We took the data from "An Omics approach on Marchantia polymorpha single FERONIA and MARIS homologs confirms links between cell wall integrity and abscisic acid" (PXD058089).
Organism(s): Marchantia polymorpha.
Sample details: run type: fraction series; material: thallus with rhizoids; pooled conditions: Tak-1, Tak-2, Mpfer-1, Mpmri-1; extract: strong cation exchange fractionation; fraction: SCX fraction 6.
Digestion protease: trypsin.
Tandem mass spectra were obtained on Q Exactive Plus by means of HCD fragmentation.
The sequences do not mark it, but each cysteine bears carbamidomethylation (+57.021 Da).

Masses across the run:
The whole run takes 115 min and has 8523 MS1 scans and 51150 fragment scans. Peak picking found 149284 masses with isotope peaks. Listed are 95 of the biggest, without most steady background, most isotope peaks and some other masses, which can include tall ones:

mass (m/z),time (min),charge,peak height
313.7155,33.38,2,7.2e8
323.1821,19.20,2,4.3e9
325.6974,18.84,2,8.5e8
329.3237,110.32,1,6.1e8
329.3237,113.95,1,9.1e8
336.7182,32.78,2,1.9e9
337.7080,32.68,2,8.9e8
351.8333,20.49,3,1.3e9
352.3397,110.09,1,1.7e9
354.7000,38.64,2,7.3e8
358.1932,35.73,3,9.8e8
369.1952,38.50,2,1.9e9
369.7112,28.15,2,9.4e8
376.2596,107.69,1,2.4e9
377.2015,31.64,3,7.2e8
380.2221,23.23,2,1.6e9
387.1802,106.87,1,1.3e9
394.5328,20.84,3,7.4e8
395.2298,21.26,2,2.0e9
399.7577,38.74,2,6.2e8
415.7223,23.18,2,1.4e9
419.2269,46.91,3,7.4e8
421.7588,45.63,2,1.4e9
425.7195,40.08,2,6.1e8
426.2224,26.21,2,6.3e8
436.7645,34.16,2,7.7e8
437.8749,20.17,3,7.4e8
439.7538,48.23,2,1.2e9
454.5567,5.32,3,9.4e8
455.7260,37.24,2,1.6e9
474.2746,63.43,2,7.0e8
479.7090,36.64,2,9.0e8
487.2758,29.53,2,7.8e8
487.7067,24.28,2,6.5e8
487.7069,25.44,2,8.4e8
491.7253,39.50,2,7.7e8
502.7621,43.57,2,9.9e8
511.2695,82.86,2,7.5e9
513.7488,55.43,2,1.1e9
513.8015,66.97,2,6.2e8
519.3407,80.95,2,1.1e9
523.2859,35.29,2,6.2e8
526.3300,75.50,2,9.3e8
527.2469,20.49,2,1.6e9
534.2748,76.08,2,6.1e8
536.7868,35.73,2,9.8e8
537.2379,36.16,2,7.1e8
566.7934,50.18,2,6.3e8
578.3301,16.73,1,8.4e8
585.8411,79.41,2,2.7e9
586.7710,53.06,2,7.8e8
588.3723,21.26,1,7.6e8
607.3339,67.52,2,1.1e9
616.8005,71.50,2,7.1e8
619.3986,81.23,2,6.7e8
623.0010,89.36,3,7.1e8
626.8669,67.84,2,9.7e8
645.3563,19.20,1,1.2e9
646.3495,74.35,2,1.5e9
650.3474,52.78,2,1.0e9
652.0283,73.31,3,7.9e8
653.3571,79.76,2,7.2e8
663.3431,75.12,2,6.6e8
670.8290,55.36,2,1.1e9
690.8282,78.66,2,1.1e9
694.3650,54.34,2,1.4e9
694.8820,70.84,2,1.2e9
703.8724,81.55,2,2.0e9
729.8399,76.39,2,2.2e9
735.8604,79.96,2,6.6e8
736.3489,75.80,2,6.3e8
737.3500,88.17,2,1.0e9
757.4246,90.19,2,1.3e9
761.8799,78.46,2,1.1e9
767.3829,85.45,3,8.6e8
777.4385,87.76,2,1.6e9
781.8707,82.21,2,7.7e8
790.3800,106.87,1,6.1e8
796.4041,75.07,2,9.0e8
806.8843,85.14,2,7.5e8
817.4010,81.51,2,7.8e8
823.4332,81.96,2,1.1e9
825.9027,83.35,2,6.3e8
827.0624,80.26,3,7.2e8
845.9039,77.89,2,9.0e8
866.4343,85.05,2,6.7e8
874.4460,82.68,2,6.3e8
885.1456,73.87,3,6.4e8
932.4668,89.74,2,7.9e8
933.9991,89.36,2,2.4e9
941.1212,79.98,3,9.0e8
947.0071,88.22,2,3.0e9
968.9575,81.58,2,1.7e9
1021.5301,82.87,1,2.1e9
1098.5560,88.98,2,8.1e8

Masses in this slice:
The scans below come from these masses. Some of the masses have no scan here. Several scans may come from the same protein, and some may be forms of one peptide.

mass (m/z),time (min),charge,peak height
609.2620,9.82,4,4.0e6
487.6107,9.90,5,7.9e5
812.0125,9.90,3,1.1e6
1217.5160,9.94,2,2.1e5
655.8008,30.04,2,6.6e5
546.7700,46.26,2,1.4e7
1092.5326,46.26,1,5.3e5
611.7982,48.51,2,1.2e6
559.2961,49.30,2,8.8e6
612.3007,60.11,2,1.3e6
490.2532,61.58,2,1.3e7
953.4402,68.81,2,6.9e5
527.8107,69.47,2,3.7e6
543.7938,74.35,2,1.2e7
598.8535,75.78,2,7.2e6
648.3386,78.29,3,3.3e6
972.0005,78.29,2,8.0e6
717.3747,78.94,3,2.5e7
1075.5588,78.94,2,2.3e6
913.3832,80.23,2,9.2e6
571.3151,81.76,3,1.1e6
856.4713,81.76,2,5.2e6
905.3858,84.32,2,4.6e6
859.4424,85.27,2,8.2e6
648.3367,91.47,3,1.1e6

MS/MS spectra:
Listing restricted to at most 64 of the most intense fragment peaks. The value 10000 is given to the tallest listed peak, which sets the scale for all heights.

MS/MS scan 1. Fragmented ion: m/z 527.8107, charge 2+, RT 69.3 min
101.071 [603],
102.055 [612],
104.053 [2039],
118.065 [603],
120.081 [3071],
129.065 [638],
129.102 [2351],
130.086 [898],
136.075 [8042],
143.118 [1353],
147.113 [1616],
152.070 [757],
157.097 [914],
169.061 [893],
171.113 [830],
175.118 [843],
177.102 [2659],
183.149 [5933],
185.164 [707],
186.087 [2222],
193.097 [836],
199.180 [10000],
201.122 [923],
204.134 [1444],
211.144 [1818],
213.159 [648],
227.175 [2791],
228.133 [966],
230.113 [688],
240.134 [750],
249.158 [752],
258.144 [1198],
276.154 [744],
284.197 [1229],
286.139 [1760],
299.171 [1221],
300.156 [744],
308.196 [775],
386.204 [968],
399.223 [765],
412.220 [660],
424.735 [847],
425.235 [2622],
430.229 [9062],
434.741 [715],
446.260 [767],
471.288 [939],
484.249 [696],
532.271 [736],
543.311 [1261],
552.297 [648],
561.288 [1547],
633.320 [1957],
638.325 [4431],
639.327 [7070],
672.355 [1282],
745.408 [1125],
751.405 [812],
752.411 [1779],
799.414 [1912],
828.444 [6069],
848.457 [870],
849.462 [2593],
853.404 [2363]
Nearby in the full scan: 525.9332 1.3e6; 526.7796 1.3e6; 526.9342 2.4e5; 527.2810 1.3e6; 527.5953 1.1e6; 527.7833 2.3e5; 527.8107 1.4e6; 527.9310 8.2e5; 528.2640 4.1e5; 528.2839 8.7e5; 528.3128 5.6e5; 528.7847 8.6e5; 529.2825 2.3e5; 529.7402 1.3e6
Leading candidate: LIGVEIPEGK [0.99]
Protein: FAD-dependent oxidoreductase domain-containing protein 1 (Mp_4g23590, A0AAF6BD13)
Annotation:
ion	m/z
a2	199.180
y4	430.229
y8	828.444
b2	227.175
y1-H2O	129.102
internal GVE	286.139
y1	147.113
y2	204.134
y6	672.355
y5	543.311
b3	284.197
y1-NH3	130.086
internal IGVE	399.223
y4-H2O	412.220
immonium E	102.055

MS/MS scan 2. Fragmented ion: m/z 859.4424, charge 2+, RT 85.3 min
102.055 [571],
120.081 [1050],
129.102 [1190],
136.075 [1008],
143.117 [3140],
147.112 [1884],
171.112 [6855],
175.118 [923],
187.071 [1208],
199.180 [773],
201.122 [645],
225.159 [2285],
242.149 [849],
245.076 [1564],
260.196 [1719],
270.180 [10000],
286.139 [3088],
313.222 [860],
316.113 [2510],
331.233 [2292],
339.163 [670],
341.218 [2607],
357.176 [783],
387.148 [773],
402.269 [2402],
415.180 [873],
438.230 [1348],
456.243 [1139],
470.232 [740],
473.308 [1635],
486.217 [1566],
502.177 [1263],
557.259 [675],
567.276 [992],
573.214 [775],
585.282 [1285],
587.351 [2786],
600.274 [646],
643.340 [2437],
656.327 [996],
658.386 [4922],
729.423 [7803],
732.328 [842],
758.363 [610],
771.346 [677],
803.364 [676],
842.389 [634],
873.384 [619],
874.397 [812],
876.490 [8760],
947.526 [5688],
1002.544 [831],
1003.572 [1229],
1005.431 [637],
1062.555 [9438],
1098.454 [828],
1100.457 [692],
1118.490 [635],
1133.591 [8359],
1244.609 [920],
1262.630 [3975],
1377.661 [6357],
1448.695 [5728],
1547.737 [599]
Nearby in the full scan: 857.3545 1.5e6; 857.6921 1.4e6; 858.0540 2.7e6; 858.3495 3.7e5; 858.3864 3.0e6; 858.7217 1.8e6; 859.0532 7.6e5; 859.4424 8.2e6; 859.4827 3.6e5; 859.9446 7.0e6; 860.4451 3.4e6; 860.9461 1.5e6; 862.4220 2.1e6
Leading candidate: GLVADEADAFAANAAALK [0.99]
Protein: Plastid lipid-associated protein/fibrillin conserved domain-containing protein (MARPO_0012s0134, A0A2R6XJB0)
Annotation:
ion	m/z
b3	270.180
y11	1062.555
y9	876.490
y12	1133.591
y8	729.423
b2	171.112
y14	1377.661
y15	1448.695
y10	947.526
y7	658.386
y13	1262.630
a2	143.117
internal VAD	286.139
y6	587.351
b4	341.218
internal ADE	316.113
y4	402.269
y3	331.233
y1	147.112
y2	260.196
y5	473.308
internal DE	245.076
b5-H2O	438.230
b6	585.282
internal AD	187.071
y1-H2O	129.102
b5	456.243
immonium F	120.081
b7	656.327
b6-H2O	567.276
internal VADE	415.180
y3-H2O	313.222
internal ADEA	387.148
b8	771.346
b9	842.389
immonium E	102.055

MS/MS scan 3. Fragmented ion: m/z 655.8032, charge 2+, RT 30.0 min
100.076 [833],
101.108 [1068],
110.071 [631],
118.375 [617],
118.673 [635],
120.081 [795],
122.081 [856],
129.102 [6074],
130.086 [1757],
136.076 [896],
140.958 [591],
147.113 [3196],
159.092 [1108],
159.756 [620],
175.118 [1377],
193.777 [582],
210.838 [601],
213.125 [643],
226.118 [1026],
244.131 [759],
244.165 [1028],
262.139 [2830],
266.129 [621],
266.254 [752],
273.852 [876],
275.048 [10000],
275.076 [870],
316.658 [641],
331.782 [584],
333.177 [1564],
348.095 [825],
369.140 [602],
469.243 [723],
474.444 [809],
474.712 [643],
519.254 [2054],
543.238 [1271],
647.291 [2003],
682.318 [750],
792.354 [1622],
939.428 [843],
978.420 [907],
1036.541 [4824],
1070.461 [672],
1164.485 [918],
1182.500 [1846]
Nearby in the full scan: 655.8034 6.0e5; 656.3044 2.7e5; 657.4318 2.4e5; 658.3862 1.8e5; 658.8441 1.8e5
Leading candidate: KDQEQYWADK [0.99]
Protein: ABC transporter domain-containing protein (AXG93_1200s1780, A0A176WM44)
Annotation:
ion	m/z
y1-H2O	129.102
y1	147.113
y2	262.139
y4	519.254
prec-NH3++	647.291
y9	1182.500
y1-NH3	130.086
b6	792.354
y3	333.177
immonium W	159.092
a1	101.108
b2-H2O	226.118
b9	1164.485
b7	978.420
immonium Y	136.076
y7	939.428
b2	244.131
y5	682.318

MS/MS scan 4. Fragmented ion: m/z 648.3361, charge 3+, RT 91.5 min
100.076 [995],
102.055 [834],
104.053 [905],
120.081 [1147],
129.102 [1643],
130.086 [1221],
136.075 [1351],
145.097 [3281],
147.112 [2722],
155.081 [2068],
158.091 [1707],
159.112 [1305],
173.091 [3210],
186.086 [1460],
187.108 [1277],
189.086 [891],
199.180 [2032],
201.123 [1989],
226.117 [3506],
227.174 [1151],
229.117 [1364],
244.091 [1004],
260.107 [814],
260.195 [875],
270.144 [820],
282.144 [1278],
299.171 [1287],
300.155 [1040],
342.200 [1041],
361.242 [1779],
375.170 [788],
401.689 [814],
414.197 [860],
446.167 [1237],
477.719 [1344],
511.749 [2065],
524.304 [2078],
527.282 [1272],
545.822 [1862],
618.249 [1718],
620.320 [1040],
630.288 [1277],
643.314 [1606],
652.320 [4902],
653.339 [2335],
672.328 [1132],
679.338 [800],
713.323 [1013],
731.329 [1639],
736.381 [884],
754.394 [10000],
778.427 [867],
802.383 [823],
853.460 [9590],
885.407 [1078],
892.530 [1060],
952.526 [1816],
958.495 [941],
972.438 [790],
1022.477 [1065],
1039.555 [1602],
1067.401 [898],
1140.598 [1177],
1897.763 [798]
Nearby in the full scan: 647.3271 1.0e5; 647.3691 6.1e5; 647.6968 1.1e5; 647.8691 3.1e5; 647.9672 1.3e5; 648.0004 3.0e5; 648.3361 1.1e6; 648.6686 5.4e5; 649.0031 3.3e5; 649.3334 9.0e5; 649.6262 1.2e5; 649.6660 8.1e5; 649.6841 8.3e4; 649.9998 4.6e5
Leading candidate: ATAMQDLATSVVTEYTLK picked at isotope +1 [0.99]
Protein: ABC transporter domain-containing protein (AXG93_1200s1780, A0A176WM44)
Annotation:
ion	m/z
y6	754.394
y7	853.460
b3-H2O	226.117
a2	145.097
b2	173.091
y1	147.112
y5	653.339
y4	524.304
b2-H2O	155.081
internal VT	201.123
y8	952.526
y3	361.242
b6	618.249
y1-H2O	129.102
b7	731.329
y9	1039.555
internal DL	229.117
immonium Y	136.075
internal SV-CO	159.112
internal SV	187.108
internal AMQD	446.167
y1-NH3	130.086
y10	1140.598
b9-H2O	885.407
internal DLA	300.155
b7-H2O	713.323
internal QD	244.091
immonium M	104.053
internal TS	189.086
y6-H2O	736.381
y2	260.195
immonium E	102.055
b8	802.383
internal MQ	260.107
b10-H2O	972.438
b4	375.170

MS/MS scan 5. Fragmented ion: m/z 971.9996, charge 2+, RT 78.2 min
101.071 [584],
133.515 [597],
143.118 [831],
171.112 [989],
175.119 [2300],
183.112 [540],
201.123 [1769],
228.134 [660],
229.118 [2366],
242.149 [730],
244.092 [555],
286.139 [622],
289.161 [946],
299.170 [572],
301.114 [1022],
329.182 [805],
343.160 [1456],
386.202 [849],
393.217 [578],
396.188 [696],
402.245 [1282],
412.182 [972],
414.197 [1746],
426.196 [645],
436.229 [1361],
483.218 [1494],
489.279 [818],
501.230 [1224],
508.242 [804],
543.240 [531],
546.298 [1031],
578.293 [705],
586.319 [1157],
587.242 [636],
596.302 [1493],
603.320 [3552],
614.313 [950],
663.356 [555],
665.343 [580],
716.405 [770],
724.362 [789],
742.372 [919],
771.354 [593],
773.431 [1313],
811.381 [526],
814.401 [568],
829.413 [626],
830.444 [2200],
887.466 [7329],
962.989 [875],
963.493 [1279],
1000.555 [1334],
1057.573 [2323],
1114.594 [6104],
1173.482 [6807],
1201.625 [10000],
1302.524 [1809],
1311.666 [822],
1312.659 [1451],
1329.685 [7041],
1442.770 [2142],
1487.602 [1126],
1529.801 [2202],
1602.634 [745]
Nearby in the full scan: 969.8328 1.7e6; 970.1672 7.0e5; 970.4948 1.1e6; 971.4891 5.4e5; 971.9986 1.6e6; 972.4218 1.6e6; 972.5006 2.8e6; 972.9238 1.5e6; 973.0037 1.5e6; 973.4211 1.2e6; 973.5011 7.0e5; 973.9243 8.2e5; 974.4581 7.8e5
Leading candidate: GLGDASLQSGGLGGGLGGSGGLR [0.99]
Protein: Uncharacterized protein (AXG93_3903s1030, A0A176VSN3)
Annotation:
ion	m/z
y15	1201.625
y11	887.466
y16	1329.685
y14	1114.594
y7	603.320
y13	1057.573
y1	175.119
y18	1529.801
y10	830.444
y17	1442.770
internal SL	201.123
b5	414.197
b6-H2O	483.218
b7-H2O	596.302
b4	343.160
y16-NH3	1312.659
y12	1000.555
y9	773.431
y4	402.245
prec-NH3++	963.493
b6	501.230
a7	586.319
y6	546.298
b2	171.112
b7	614.313
b8	742.372
prec-H2O++	962.989
a5	386.202
a2	143.118
y16-H2O	1311.666
y5	489.279
internal SLQ	329.182
b8-H2O	724.362
y8	716.405
internal LQ	242.149
b5-H2O	396.188
b3	228.134
internal LGD	286.139
immonium Q	101.071
y16++	665.343
internal GDA	244.092
internal SL-H2O	183.112

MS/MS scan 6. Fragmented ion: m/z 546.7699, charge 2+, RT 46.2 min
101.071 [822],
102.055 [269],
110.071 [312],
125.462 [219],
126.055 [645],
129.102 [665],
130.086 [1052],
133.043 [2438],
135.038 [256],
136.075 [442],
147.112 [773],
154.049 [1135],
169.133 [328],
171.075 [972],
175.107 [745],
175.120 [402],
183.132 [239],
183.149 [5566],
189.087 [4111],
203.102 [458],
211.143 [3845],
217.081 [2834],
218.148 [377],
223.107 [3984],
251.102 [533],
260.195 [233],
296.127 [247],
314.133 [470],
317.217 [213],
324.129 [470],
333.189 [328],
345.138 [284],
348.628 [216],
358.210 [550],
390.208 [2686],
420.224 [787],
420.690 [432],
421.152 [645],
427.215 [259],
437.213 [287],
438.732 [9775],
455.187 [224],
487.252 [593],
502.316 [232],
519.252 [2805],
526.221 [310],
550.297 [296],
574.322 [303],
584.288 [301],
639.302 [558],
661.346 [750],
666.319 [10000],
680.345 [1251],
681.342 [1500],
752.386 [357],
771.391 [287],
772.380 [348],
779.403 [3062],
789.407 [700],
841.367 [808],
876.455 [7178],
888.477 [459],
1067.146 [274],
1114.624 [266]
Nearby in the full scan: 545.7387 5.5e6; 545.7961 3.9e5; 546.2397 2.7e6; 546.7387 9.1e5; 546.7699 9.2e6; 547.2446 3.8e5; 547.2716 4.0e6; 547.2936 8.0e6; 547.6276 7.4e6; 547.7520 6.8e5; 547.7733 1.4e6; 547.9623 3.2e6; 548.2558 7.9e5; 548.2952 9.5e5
Leading candidate: SEPLFEGASR [0.99]
Protein: Uncharacterized protein (AXG93_3903s1030, A0A176VSN3)
Annotation:
ion	m/z
y6	666.319
y8++	438.732
y8	876.455
internal PL-CO	183.149
a2	189.087
internal PL	211.143
y7	779.403
b2	217.081
y5	519.252
y4	390.208
internal EPLF	487.252
internal PLF	358.210
b3	314.133
y1	175.120
y3	333.189
internal EGAS	345.138
immonium E	102.055
b4	427.215
b3-H2O	296.127
Likely also present: TTEGHLLVQSEQVAK/3 at m/z 547.29, with y1 147.112, b2 203.102, y2 218.148, y3 317.217, b5 526.221, y5 574.322, y6 661.346, b7 752.386, y7 789.407, y8 888.477

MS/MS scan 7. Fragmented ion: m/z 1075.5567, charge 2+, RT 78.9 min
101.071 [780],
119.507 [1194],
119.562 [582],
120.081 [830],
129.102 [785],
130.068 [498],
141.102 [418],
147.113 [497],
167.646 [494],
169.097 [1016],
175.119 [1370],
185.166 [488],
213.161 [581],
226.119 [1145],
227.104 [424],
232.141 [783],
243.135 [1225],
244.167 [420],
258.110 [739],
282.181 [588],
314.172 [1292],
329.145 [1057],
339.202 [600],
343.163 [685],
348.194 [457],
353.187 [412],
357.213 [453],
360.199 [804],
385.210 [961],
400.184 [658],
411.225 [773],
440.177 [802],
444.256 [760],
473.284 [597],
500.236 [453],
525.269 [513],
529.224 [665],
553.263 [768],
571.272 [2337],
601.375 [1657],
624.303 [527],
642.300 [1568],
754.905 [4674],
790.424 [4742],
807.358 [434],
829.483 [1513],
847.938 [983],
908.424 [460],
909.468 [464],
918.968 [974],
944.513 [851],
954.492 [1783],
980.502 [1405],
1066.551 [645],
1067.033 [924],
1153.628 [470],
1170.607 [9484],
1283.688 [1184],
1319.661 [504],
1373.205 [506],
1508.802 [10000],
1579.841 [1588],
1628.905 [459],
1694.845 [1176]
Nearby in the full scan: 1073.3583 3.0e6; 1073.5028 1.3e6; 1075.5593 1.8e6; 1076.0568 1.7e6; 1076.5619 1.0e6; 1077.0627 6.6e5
Leading candidate: LEAAADAPQLPEDLDKLQGR [0.99]
Protein: Plastid lipid-associated protein/fibrillin conserved domain-containing protein (MARPO_0012s0134, A0A2R6XJB0)
Annotation:
ion	m/z
y13	1508.802
y10	1170.607
y14++	790.424
y13++	754.905
b6	571.272
y18++	954.492
y5	601.375
y14	1579.841
b7	642.300
y7	829.483
b10	980.502
y1	175.119
b3	314.172
b2	243.135
y11	1283.688
y15	1694.845
internal PQ	226.119
internal AAAD	329.145
internal AP	169.097
y15++	847.938
y17++	918.968
b4	385.210
prec-NH3++	1067.033
y8	944.513
y3	360.199
y2	232.141
immonium Q	101.071
b6-H2O	553.263
internal AAD	258.110
internal EAAA	343.163
prec-H2O++	1066.551
internal PQL	339.202
y4	473.284
b7-H2O	624.303
a4	357.213
internal PE	227.104
internal AP-CO	141.102

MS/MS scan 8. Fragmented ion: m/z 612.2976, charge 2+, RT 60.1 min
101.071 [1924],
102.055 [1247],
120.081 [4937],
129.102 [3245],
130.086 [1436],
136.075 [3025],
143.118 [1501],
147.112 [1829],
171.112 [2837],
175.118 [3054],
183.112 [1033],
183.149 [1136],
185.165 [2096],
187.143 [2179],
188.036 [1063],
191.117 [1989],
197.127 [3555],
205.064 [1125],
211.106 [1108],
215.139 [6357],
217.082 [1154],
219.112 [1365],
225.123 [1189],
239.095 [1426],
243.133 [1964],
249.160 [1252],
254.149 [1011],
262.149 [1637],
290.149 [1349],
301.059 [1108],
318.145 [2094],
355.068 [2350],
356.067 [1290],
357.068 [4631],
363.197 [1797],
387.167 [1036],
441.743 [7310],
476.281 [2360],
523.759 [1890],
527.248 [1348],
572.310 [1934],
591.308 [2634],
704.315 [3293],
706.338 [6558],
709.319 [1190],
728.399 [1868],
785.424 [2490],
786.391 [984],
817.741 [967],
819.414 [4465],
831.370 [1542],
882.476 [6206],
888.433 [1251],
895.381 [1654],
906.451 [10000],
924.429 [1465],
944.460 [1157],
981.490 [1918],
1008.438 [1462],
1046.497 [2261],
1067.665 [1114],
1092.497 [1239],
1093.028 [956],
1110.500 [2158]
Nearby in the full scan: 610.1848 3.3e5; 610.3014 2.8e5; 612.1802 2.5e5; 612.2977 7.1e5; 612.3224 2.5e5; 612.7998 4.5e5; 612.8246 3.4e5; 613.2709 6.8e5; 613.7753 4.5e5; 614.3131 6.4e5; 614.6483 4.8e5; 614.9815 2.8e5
Leading candidate: LGM[+15.9949]SLDDLTSR [0.99]
Protein: CCHC-type domain-containing protein (AXG93_2415s1580, A0A176VXF6)
Annotation:
ion	m/z
y8	906.451
y6	706.338
y7	819.414
y1	175.118
b2	171.112
y5	591.308
y4	476.281
y10	1110.500
b3	318.145
y3	363.197
y2	262.149
a2	143.118
a3	290.149
y9++	527.248
y8-H2O	888.433
y10-H2O	1092.497
b4-H2O	387.167
b3-CH4SO	254.149

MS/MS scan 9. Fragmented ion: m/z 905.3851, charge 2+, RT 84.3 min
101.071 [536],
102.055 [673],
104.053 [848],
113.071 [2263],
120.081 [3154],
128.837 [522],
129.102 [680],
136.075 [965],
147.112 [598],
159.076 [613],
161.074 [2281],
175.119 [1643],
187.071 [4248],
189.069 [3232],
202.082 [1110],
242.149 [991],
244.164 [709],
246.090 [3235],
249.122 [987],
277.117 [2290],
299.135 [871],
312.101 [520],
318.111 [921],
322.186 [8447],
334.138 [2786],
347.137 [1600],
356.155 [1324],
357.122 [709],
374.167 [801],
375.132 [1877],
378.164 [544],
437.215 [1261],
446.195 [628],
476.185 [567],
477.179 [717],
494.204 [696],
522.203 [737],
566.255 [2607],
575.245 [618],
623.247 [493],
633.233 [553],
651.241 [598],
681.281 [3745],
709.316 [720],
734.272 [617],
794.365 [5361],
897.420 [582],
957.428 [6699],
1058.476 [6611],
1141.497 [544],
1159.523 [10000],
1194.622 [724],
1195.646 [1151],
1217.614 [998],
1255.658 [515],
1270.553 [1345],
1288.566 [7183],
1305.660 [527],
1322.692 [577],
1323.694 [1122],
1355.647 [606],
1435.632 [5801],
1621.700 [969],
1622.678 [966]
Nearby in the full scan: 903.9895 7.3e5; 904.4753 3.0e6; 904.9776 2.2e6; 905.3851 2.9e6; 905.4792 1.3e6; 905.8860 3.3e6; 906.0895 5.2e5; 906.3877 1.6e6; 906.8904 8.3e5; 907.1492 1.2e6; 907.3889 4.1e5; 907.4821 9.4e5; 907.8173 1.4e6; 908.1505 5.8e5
Leading candidate: GMGEFETTYLDEDFR [0.99]
Protein: Plastid lipid-associated protein/fibrillin conserved domain-containing protein (MARPO_0012s0134, A0A2R6XJB0)
Annotation:
ion	m/z
y9	1159.523
y2	322.186
y10	1288.566
y7	957.428
y8	1058.476
y11	1435.632
y6	794.365
internal GE	187.071
y5	681.281
b3	246.090
b2	189.069
immonium F	120.081
internal GEF	334.138
y4	566.255
internal EF	277.117
a2	161.074
b4	375.132
y1	175.119
a4	347.137
y10-H2O	1270.553
y3	437.215
internal EF-CO	249.122
y13	1621.700
immonium Y	136.075
internal MGE	318.111
immonium M	104.053
b5	522.203
y11-H2O++	709.316
b4-H2O	357.122
a5	494.204
immonium E	102.055
b7-H2O	734.272
internal GE-CO	159.076
b6	651.241
b6-H2O	633.233
internal FET	378.164
a6	623.247

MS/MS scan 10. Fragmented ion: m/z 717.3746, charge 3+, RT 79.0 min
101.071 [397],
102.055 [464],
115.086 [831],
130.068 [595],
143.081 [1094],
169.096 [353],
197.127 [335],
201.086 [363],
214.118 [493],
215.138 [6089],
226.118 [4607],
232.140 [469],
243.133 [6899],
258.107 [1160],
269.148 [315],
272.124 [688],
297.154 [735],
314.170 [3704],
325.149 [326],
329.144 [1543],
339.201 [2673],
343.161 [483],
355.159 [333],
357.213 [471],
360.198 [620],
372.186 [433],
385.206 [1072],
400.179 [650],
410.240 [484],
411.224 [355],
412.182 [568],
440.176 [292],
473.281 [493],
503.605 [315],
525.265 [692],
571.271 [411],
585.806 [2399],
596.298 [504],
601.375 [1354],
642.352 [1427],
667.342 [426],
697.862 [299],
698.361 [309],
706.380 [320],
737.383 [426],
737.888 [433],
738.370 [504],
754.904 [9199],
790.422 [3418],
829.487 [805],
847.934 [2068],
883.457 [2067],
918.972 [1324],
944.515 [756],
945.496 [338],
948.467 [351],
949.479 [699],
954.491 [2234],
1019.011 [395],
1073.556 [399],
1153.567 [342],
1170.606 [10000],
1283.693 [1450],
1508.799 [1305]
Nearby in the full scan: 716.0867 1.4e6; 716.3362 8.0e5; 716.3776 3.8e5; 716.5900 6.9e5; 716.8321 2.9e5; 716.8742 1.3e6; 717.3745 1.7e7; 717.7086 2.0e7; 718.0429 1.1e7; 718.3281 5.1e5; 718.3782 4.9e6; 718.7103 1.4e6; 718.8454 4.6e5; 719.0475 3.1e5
Same neutral mass as scan 7, at another charge and at about the same time. Recurring here: that scan's y10, y11, y13, y13++, y14++, y15++, y17++ and y18++.
Leading candidate: LEAAADAPQLPEDLDKLQGR [0.99]
Protein: Plastid lipid-associated protein/fibrillin conserved domain-containing protein (MARPO_0012s0134, A0A2R6XJB0)
Annotation:
ion	m/z
y10	1170.606
y13++	754.904
b2	243.133
a2	215.138
internal PQ	226.118
b3	314.170
y14++	790.422
internal PQL	339.201
y10++	585.806
y18++	954.491
y15++	847.934
y16++	883.457
internal AAAD	329.144
y11	1283.693
y11++	642.352
y5	601.375
y17++	918.972
y13	1508.799
internal AAD	258.107
internal AA	143.081
b4	385.206
internal AA-CO	115.086
y7	829.487
y8	944.515
internal APQ	297.154
internal EAA	272.124
y3	360.198
internal DAPQ	412.182
y4	473.281
internal AAA	214.118
internal APQL	410.240
internal EAAA	343.161
a4	357.213
y2	232.140
immonium E	102.055
b6	571.271
y9	1073.556
immonium Q	101.071
y19++	1019.011
internal EA	201.086
internal AP	169.096
internal ADAP	355.159
y12++	706.380
y12-NH3++ 13C	698.361
y12-NH3++	697.862

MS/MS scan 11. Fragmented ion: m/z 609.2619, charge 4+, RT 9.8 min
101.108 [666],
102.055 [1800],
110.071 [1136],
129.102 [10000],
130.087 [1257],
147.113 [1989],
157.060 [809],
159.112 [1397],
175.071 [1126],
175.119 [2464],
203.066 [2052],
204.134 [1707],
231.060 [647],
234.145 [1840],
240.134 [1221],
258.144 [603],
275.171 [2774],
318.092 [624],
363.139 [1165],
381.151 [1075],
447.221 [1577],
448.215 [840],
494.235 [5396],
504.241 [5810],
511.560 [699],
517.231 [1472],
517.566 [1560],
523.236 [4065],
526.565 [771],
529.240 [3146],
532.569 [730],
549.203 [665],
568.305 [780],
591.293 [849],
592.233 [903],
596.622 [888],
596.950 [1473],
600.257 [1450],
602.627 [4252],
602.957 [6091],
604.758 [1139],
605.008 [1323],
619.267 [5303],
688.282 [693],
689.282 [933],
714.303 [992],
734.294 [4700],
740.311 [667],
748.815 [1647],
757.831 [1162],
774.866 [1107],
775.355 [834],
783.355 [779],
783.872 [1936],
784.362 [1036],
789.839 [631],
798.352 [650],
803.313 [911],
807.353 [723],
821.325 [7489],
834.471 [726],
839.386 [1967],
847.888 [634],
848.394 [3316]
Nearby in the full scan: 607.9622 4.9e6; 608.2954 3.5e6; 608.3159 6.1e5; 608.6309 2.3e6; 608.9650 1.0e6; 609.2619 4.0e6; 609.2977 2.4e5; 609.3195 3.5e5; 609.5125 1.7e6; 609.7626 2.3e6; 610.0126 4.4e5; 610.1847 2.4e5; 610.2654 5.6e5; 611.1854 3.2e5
Leading candidate: ENHGESSGDKKEESVSDDGGDAGK [0.90]
Protein: Uncharacterized protein (AXG93_3903s1030, A0A176VSN3)
Annotation:
ion	m/z
y1-H2O	129.102
y9	821.325
y6	504.241
y7	619.267
y8	734.294
y3	275.171
y1	147.113
a1	102.055
y2	204.134
b14-H2O++	748.815
y5	447.221
prec-NH3++++	605.008
y1-NH3	130.087
b3-H2O	363.139
prec-H2O++++	604.758
immonium H	110.071
b3	381.151
b13++	714.303
y9-H2O	803.313
b15++	807.353
immonium K	101.108
b5-H2O	549.203
b15-H2O++	798.352
internal SDD	318.092
y3-NH3	258.144

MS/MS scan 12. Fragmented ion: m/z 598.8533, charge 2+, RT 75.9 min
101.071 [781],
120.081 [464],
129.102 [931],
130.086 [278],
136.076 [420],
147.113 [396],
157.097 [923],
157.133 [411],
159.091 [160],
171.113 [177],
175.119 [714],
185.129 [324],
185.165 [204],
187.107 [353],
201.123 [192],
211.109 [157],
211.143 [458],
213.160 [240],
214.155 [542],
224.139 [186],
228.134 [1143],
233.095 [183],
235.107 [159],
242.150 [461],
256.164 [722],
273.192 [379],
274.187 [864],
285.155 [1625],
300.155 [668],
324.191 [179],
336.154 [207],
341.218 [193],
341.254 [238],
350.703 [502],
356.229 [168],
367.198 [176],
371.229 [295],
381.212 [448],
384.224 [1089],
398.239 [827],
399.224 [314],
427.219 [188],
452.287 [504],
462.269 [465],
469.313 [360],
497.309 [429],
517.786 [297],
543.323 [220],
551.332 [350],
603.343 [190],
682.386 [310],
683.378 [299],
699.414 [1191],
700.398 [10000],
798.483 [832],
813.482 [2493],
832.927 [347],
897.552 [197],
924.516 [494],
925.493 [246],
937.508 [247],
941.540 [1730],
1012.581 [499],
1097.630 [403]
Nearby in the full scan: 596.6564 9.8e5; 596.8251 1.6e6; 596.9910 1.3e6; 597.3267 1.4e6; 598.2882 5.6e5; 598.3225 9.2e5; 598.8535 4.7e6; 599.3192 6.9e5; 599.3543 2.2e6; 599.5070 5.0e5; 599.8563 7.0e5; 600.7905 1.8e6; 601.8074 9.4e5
Leading candidate: VGVQLPTVEVR [0.99]
Protein: ABC transporter domain-containing protein (AXG93_1200s1780, A0A176WM44)
Annotation:
ion	m/z
y6	700.398
y7	813.482
y8	941.540
internal GVQ	285.155
internal VQ	228.134
b4	384.224
a2	129.102
b2	157.097
y2	274.187
y7-H2O++	398.239
immonium Q	101.071
b3	256.164
y1	175.119
internal QL-CO	214.155
y6++	350.703
y8-NH3	924.516
y8-H2O++	462.269
internal QL	242.150
internal LP	211.143
b5	497.309
y10	1097.630
a5	469.313
y6-H2O	682.386
y6-NH3	683.378
internal VQL	341.218
internal TV	201.123
y5	603.343
internal PTVE	427.219
b4-NH3	367.198
a4	356.229
Likely also present: LADVVGVTLGPR/2 at m/z 598.85, with b2 185.129, b3 300.155, b4 399.224, y5 543.323, y7 699.414, y8 798.483, y9 897.552, y10 1012.581

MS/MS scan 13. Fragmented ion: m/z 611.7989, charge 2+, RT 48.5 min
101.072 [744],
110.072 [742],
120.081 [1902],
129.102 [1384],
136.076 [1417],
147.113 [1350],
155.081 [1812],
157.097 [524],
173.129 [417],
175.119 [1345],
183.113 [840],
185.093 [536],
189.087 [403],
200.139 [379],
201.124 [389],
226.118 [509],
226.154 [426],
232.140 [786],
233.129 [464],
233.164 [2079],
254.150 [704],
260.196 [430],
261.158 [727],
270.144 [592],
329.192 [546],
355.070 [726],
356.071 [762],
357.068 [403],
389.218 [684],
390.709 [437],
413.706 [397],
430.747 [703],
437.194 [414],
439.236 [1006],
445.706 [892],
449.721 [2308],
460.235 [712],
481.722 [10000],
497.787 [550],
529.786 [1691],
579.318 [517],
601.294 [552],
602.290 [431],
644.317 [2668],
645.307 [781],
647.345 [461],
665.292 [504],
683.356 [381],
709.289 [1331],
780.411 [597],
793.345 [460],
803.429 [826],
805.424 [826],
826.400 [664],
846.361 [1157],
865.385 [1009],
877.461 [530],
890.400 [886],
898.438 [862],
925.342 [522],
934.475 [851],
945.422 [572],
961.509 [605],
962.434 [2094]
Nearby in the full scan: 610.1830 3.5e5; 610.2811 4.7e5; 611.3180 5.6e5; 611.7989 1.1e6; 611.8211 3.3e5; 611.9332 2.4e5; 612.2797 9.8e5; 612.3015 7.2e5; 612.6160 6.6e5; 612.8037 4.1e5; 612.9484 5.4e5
Leading candidate: FLPGVSNM[+15.9949]EGR [0.95]
Protein: FAD-dependent oxidoreductase domain-containing protein 1 (Mp_4g23590, A0AAF6BD13)
Annotation:
ion	m/z
y9++	481.722
y9-CH4SO++	449.721
y9	962.434
a2	233.164
immonium F	120.081
y1	175.119
y6	709.289
y8	865.385
y9-CH4SO	898.438
y2	232.140
b2	261.158
internal PGV	254.150
Likely also present: SLYHTEDVPQEM[+15.9949]VDR/3 at m/z 612.28, with b2 201.124, b5 602.290, y5 665.292, y6 793.345, b7 846.361, y7 890.400

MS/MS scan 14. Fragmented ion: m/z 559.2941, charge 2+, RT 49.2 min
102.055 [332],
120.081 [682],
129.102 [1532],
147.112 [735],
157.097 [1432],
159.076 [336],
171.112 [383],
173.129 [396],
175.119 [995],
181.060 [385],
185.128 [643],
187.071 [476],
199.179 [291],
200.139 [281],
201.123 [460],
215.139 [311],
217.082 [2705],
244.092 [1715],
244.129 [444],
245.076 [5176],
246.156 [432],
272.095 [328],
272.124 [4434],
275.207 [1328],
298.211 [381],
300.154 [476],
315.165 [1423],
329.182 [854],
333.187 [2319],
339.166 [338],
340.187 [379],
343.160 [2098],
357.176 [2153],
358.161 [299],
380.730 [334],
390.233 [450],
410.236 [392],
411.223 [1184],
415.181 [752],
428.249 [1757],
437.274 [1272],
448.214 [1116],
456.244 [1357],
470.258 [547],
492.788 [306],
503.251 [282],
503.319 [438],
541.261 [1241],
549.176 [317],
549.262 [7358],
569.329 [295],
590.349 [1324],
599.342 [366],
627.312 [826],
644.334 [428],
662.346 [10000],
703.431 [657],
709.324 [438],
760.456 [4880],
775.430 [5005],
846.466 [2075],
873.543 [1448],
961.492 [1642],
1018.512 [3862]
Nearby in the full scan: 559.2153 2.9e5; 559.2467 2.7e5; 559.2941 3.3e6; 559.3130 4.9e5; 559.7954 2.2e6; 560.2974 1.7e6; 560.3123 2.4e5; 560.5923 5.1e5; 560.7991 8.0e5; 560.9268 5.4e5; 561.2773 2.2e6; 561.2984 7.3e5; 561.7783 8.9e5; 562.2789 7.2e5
Leading candidate: VGDALLTDSAR [0.99]
Protein: Uncharacterized protein (AXG93_3903s1030, A0A176VSN3)
Annotation:
ion	m/z
y6	662.346
y5	549.262
y7	775.430
b3	272.124
y10	1018.512
internal TD	217.082
y3	333.187
internal GDAL	357.176
b4	343.160
y8	846.466
a5	428.249
internal GDA	244.092
y9	961.492
a2	129.102
b2	157.097
a4	315.165
b5	456.244
y4	448.214
y1	175.119
internal AL	185.128
internal DA	187.071
internal DAL	300.154
a3	244.129
y2	246.156
y6-H2O	644.334
internal ALL	298.211
internal SA	159.076
internal LT	215.139
b6	569.329

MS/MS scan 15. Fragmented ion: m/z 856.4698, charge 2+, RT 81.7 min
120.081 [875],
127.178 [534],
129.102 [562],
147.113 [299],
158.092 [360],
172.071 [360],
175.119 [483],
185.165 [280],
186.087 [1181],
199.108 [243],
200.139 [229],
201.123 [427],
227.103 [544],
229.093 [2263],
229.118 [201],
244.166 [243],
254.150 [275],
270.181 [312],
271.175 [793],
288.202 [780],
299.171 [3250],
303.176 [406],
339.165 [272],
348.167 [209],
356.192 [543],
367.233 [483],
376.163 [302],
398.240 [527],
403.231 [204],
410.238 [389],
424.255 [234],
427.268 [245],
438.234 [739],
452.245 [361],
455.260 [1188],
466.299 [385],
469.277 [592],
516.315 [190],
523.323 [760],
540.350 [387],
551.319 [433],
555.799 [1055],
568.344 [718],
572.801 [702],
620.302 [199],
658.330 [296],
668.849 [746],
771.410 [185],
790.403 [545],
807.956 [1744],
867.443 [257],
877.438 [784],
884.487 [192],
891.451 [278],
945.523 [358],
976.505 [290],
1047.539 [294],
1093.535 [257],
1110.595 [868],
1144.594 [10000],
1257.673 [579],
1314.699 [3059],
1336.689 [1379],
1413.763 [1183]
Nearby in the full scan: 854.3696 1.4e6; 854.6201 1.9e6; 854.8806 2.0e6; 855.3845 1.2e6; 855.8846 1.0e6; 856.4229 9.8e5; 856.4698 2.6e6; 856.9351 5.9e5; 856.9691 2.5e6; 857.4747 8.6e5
Leading candidate: NALVGLPAVSGLSTEQR [0.95]
Protein: ABC transporter domain-containing protein (AXG93_1200s1780, A0A176WM44)
Annotation:
ion	m/z
y11	1144.594
b3	299.171
y13	1314.699
b5	455.260
y14	1413.763
b2	186.087
a3	271.175
y8	877.438
b5-NH3	438.234
b6	568.344
y11++	572.801
y12	1257.673
y7	790.403
b4	398.240
internal VGLP	367.233
y1	175.119
b6-NH3	551.319
internal LS	201.123
y2	303.176
a6	540.350
a2	158.092
internal LVG	270.181
y10	1047.539
y9	976.505
a5	427.268
y5	620.302

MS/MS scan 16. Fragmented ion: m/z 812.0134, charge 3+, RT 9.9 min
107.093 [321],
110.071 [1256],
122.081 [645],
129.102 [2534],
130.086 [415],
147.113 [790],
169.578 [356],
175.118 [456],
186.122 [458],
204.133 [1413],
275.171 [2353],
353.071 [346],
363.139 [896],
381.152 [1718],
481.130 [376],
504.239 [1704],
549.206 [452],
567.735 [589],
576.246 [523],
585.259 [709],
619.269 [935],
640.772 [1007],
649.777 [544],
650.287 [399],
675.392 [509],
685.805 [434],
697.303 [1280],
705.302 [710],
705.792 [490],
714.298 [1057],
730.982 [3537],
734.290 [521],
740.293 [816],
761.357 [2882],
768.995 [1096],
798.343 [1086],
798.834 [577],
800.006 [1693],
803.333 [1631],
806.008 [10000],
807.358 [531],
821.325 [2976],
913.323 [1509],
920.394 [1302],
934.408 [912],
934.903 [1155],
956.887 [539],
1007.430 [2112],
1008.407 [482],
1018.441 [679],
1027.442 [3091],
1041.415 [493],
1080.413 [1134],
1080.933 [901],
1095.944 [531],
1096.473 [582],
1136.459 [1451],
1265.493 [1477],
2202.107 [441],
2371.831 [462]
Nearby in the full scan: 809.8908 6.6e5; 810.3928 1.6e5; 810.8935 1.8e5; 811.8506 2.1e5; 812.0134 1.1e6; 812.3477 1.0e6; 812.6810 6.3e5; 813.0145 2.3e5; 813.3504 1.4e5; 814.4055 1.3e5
Same neutral mass as scan 11, in a different charge state and at about the same time. Shared peaks include that scan's b15++, y1, y2, y3, y6, y7, y8 and y9.
Leading candidate: ENHGESSGDKKEESVSDDGGDAGK [0.99]
Protein: Uncharacterized protein (AXG93_3903s1030, A0A176VSN3)
Annotation:
ion	m/z
prec-H2O+++	806.008
y22+++	730.982
y21++	1027.442
y9	821.325
y15++	761.357
y1-H2O	129.102
y3	275.171
y11	1007.430
b3	381.152
y6	504.239
b9	913.323
y13	1265.493
y12	1136.459
y2	204.133
y10	920.394
y14++	697.303
immonium H	110.071
y19++ 13C	934.903
b21++	1080.413
y23+++	768.995
b15-H2O++	798.343
b13++	714.298
b12-H2O++	640.772
y7	619.269
y19++	934.408
b3-H2O	363.139
y1	147.113
b13-H2O++	705.302
b11++	585.259
y21-H2O++	1018.441
b15-NH3++	798.834
b12++	649.777
b18-H2O++	956.887
b15++	807.358
b11-H2O++	576.246
y8	734.290
b10	1041.415
b13-NH3++	705.792
y2-H2O	186.122
b5-H2O	549.206
y1-NH3	130.086

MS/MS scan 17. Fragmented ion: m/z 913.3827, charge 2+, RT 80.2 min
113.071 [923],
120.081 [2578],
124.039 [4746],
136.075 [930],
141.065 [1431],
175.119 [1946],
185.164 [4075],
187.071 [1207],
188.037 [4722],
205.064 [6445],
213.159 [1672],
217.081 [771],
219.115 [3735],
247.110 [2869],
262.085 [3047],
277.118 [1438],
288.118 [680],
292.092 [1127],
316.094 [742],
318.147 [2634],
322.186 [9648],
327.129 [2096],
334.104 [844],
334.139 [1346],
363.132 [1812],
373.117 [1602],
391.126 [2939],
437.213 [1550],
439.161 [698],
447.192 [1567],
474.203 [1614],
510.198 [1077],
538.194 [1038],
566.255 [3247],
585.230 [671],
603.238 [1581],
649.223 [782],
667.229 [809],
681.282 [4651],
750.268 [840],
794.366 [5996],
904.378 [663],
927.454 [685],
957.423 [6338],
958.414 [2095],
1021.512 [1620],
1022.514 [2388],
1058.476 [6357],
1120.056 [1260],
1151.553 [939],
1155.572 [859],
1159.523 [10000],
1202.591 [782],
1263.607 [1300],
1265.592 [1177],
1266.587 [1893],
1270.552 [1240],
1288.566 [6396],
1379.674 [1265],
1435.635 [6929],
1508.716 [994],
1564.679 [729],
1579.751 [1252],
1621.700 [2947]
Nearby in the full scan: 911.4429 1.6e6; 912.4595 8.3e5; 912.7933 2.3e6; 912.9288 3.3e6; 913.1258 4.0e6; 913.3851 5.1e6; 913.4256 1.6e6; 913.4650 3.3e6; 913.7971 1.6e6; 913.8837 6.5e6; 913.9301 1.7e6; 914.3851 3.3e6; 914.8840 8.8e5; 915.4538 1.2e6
Against scan 9, this peptide measures about 16.00 Da heavier. The peaks in common include that scan's y5, y6, y7, y8, y9, y10, y11 and y13. Moved by the same mass: that scan's b2 to 205.064, b3 to 262.085, b4 to 391.126, b5 to 538.194.
Leading candidate: GM[+15.9949]GEFETTYLDEDFR [0.99]
Protein: Plastid lipid-associated protein/fibrillin conserved domain-containing protein (MARPO_0012s0134, A0A2R6XJB0)
Annotation:
ion	m/z
y9	1159.523
y2	322.186
y11	1435.635
b2	205.064
y10	1288.566
y8	1058.476
y7	957.423
y6	794.366
y5	681.282
y4	566.255
b3	262.085
y13	1621.700
b4	391.126
immonium F	120.081
b4-CH4SO	327.129
y1	175.119
a4	363.132
b4-H2O	373.117
b6-CH4SO	603.238
y3	437.213
internal EF	277.118
b2-CH4SO	141.065
internal GEF	334.139
y10-H2O	1270.552
internal GE	187.071
a5	510.198
b5	538.194
immonium Y	136.075
internal M[+15.9949]GE	334.104
b7-H2O	750.268
b6-H2O	649.223
internal M[+15.9949]GE-H2O	316.094
y12	1564.679
prec-H2O++	904.378

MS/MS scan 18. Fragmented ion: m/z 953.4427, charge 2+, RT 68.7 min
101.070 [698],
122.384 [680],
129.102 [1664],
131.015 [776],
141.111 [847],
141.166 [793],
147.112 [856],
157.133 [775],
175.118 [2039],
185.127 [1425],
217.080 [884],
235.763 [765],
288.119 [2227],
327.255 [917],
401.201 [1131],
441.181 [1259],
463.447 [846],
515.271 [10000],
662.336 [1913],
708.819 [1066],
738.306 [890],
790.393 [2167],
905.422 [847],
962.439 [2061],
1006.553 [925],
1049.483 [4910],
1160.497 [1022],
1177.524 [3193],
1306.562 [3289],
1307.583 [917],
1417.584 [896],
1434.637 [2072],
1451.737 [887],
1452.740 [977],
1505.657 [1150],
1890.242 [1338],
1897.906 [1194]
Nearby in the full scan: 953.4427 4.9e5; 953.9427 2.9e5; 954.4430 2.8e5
Leading candidate: LASEAQEQSGDQFPGWR [0.99]
Protein: AB hydrolase-1 domain-containing protein (AXG93_3569s1140, A0A176WHT0)
Annotation:
ion	m/z
y4	515.271
y9	1049.483
y11	1306.562
y10	1177.524
internal ASE	288.119
y6	790.393
y12	1434.637
y8	962.439
y1	175.118
y5	662.336
b2	185.127
y13	1505.657
b4	401.201
y12-H2O++	708.819
y10-NH3	1160.497
y12-NH3	1417.584
internal SE	217.080
y7	905.422
a2	157.133
immonium Q	101.070

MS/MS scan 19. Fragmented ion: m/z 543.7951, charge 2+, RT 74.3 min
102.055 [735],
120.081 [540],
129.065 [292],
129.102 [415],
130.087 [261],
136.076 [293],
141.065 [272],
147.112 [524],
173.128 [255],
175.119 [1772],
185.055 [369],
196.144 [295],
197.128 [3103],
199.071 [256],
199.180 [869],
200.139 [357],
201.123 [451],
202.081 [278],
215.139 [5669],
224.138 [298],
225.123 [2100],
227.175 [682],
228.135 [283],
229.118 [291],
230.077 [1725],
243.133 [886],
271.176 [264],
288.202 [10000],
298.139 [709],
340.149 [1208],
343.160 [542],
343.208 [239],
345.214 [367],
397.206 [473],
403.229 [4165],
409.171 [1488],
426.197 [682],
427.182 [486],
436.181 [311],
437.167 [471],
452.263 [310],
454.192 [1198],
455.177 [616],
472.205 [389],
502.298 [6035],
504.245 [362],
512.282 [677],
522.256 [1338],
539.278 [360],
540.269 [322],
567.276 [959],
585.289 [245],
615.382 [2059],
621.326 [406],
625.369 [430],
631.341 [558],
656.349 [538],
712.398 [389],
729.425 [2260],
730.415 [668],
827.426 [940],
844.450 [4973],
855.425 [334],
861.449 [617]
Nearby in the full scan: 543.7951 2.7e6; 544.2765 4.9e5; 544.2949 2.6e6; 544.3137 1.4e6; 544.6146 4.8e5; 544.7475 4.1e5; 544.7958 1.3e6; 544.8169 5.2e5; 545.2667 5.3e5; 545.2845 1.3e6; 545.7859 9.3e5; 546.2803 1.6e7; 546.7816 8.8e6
Leading candidate: ELDNIVDLR [0.99]
Protein: Plastid lipid-associated protein/fibrillin conserved domain-containing protein (MARPO_0012s0134, A0A2R6XJB0)
Annotation:
ion	m/z
y2	288.202
y4	502.298
a2	215.139
y7	844.450
y3	403.229
y6	729.425
b2-H2O	225.123
y5	615.382
y1	175.119
internal DN	230.077
b3-H2O	340.149
b4-H2O	454.192
b5-H2O	567.276
y7-NH3	827.426
b2	243.133
a1	102.055
b4-NH3	455.177
internal LDN	343.160
internal LD-CO	201.123
y6-NH3	712.398
b4	472.205
internal NI-CO	200.139
internal LD	229.118
internal NI	228.135
internal DN-CO	202.081
y2-NH3	271.176
b5	585.289

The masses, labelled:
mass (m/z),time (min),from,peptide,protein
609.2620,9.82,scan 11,ENHGESSGDKKEESVSDDGGDAGK,Uncharacterized protein (A0A176VSN3)
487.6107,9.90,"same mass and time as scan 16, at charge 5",ENHGESSGDKKEESVSDDGGDAGK,Uncharacterized protein (A0A176VSN3)
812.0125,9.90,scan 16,ENHGESSGDKKEESVSDDGGDAGK,Uncharacterized protein (A0A176VSN3)
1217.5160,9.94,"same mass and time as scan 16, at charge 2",ENHGESSGDKKEESVSDDGGDAGK,Uncharacterized protein (A0A176VSN3)
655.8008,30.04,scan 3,KDQEQYWADK,ABC transporter domain-containing protein (A0A176WM44)
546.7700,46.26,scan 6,SEPLFEGASR,Uncharacterized protein (A0A176VSN3)
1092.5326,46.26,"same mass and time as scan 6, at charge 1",SEPLFEGASR,Uncharacterized protein (A0A176VSN3)
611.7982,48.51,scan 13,FLPGVSNM[+15.9949]EGR,FAD-dependent oxidoreductase domain-containing protein 1 (A0AAF6BD13)
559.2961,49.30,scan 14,VGDALLTDSAR,Uncharacterized protein (A0A176VSN3)
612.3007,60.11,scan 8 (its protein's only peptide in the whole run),LGM[+15.9949]SLDDLTSR,CCHC-type domain-containing protein (A0A176VXF6) (rests on one peptide)
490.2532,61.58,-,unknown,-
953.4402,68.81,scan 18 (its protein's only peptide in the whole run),LASEAQEQSGDQFPGWR,AB hydrolase-1 domain-containing protein (A0A176WHT0) (rests on one peptide)
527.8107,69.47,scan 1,LIGVEIPEGK,FAD-dependent oxidoreductase domain-containing protein 1 (A0AAF6BD13)
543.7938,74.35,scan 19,ELDNIVDLR,Plastid lipid-associated protein/fibrillin conserved domain-containing protein (A0A2R6XJB0)
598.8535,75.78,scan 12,VGVQLPTVEVR,ABC transporter domain-containing protein (A0A176WM44)
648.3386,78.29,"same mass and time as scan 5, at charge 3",GLGDASLQSGGLGGGLGGSGGLR,Uncharacterized protein (A0A176VSN3)
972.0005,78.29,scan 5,GLGDASLQSGGLGGGLGGSGGLR,Uncharacterized protein (A0A176VSN3)
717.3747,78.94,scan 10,LEAAADAPQLPEDLDKLQGR,Plastid lipid-associated protein/fibrillin conserved domain-containing protein (A0A2R6XJB0)
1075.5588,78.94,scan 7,LEAAADAPQLPEDLDKLQGR,Plastid lipid-associated protein/fibrillin conserved domain-containing protein (A0A2R6XJB0)
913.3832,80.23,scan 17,GM[+15.9949]GEFETTYLDEDFR,Plastid lipid-associated protein/fibrillin conserved domain-containing protein (A0A2R6XJB0)
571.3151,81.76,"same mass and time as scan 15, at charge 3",NALVGLPAVSGLSTEQR,ABC transporter domain-containing protein (A0A176WM44)
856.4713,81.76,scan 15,NALVGLPAVSGLSTEQR,ABC transporter domain-containing protein (A0A176WM44)
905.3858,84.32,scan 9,GMGEFETTYLDEDFR,Plastid lipid-associated protein/fibrillin conserved domain-containing protein (A0A2R6XJB0)
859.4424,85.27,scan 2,GLVADEADAFAANAAALK,Plastid lipid-associated protein/fibrillin conserved domain-containing protein (A0A2R6XJB0)
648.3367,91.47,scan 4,ATAMQDLATSVVTEYTLK picked at isotope +1,ABC transporter domain-containing protein (A0A176WM44)

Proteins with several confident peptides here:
- Scans 1 and 13: 2 peptides of FAD-dependent oxidoreductase domain-containing protein 1 (Mp_4g23590, A0AAF6BD13). These scans cover residues 256-265 and 389-399 of its 472 residues.
- Scans 2, 7, 9, 10, 17 and 19: 4 peptides of Plastid lipid-associated protein/fibrillin conserved domain-containing protein (MARPO_0012s0134, A0A2R6XJB0). These scans cover residues 100-137, 180-188 and 253-267 of its 282 residues.
- Scans 3, 4, 12 and 15: 4 peptides of ABC transporter domain-containing protein (AXG93_1200s1780, A0A176WM44). These scans cover residues 142-152, 320-337, 473-482 and 1087-1103 of its 1566 residues.
- Scans 5, 6, 11, 14 and 16: 4 peptides of Uncharacterized protein (AXG93_3903s1030, A0A176VSN3). These scans cover residues 38-47, 56-66, 104-127 and 174-196 of its 365 residues.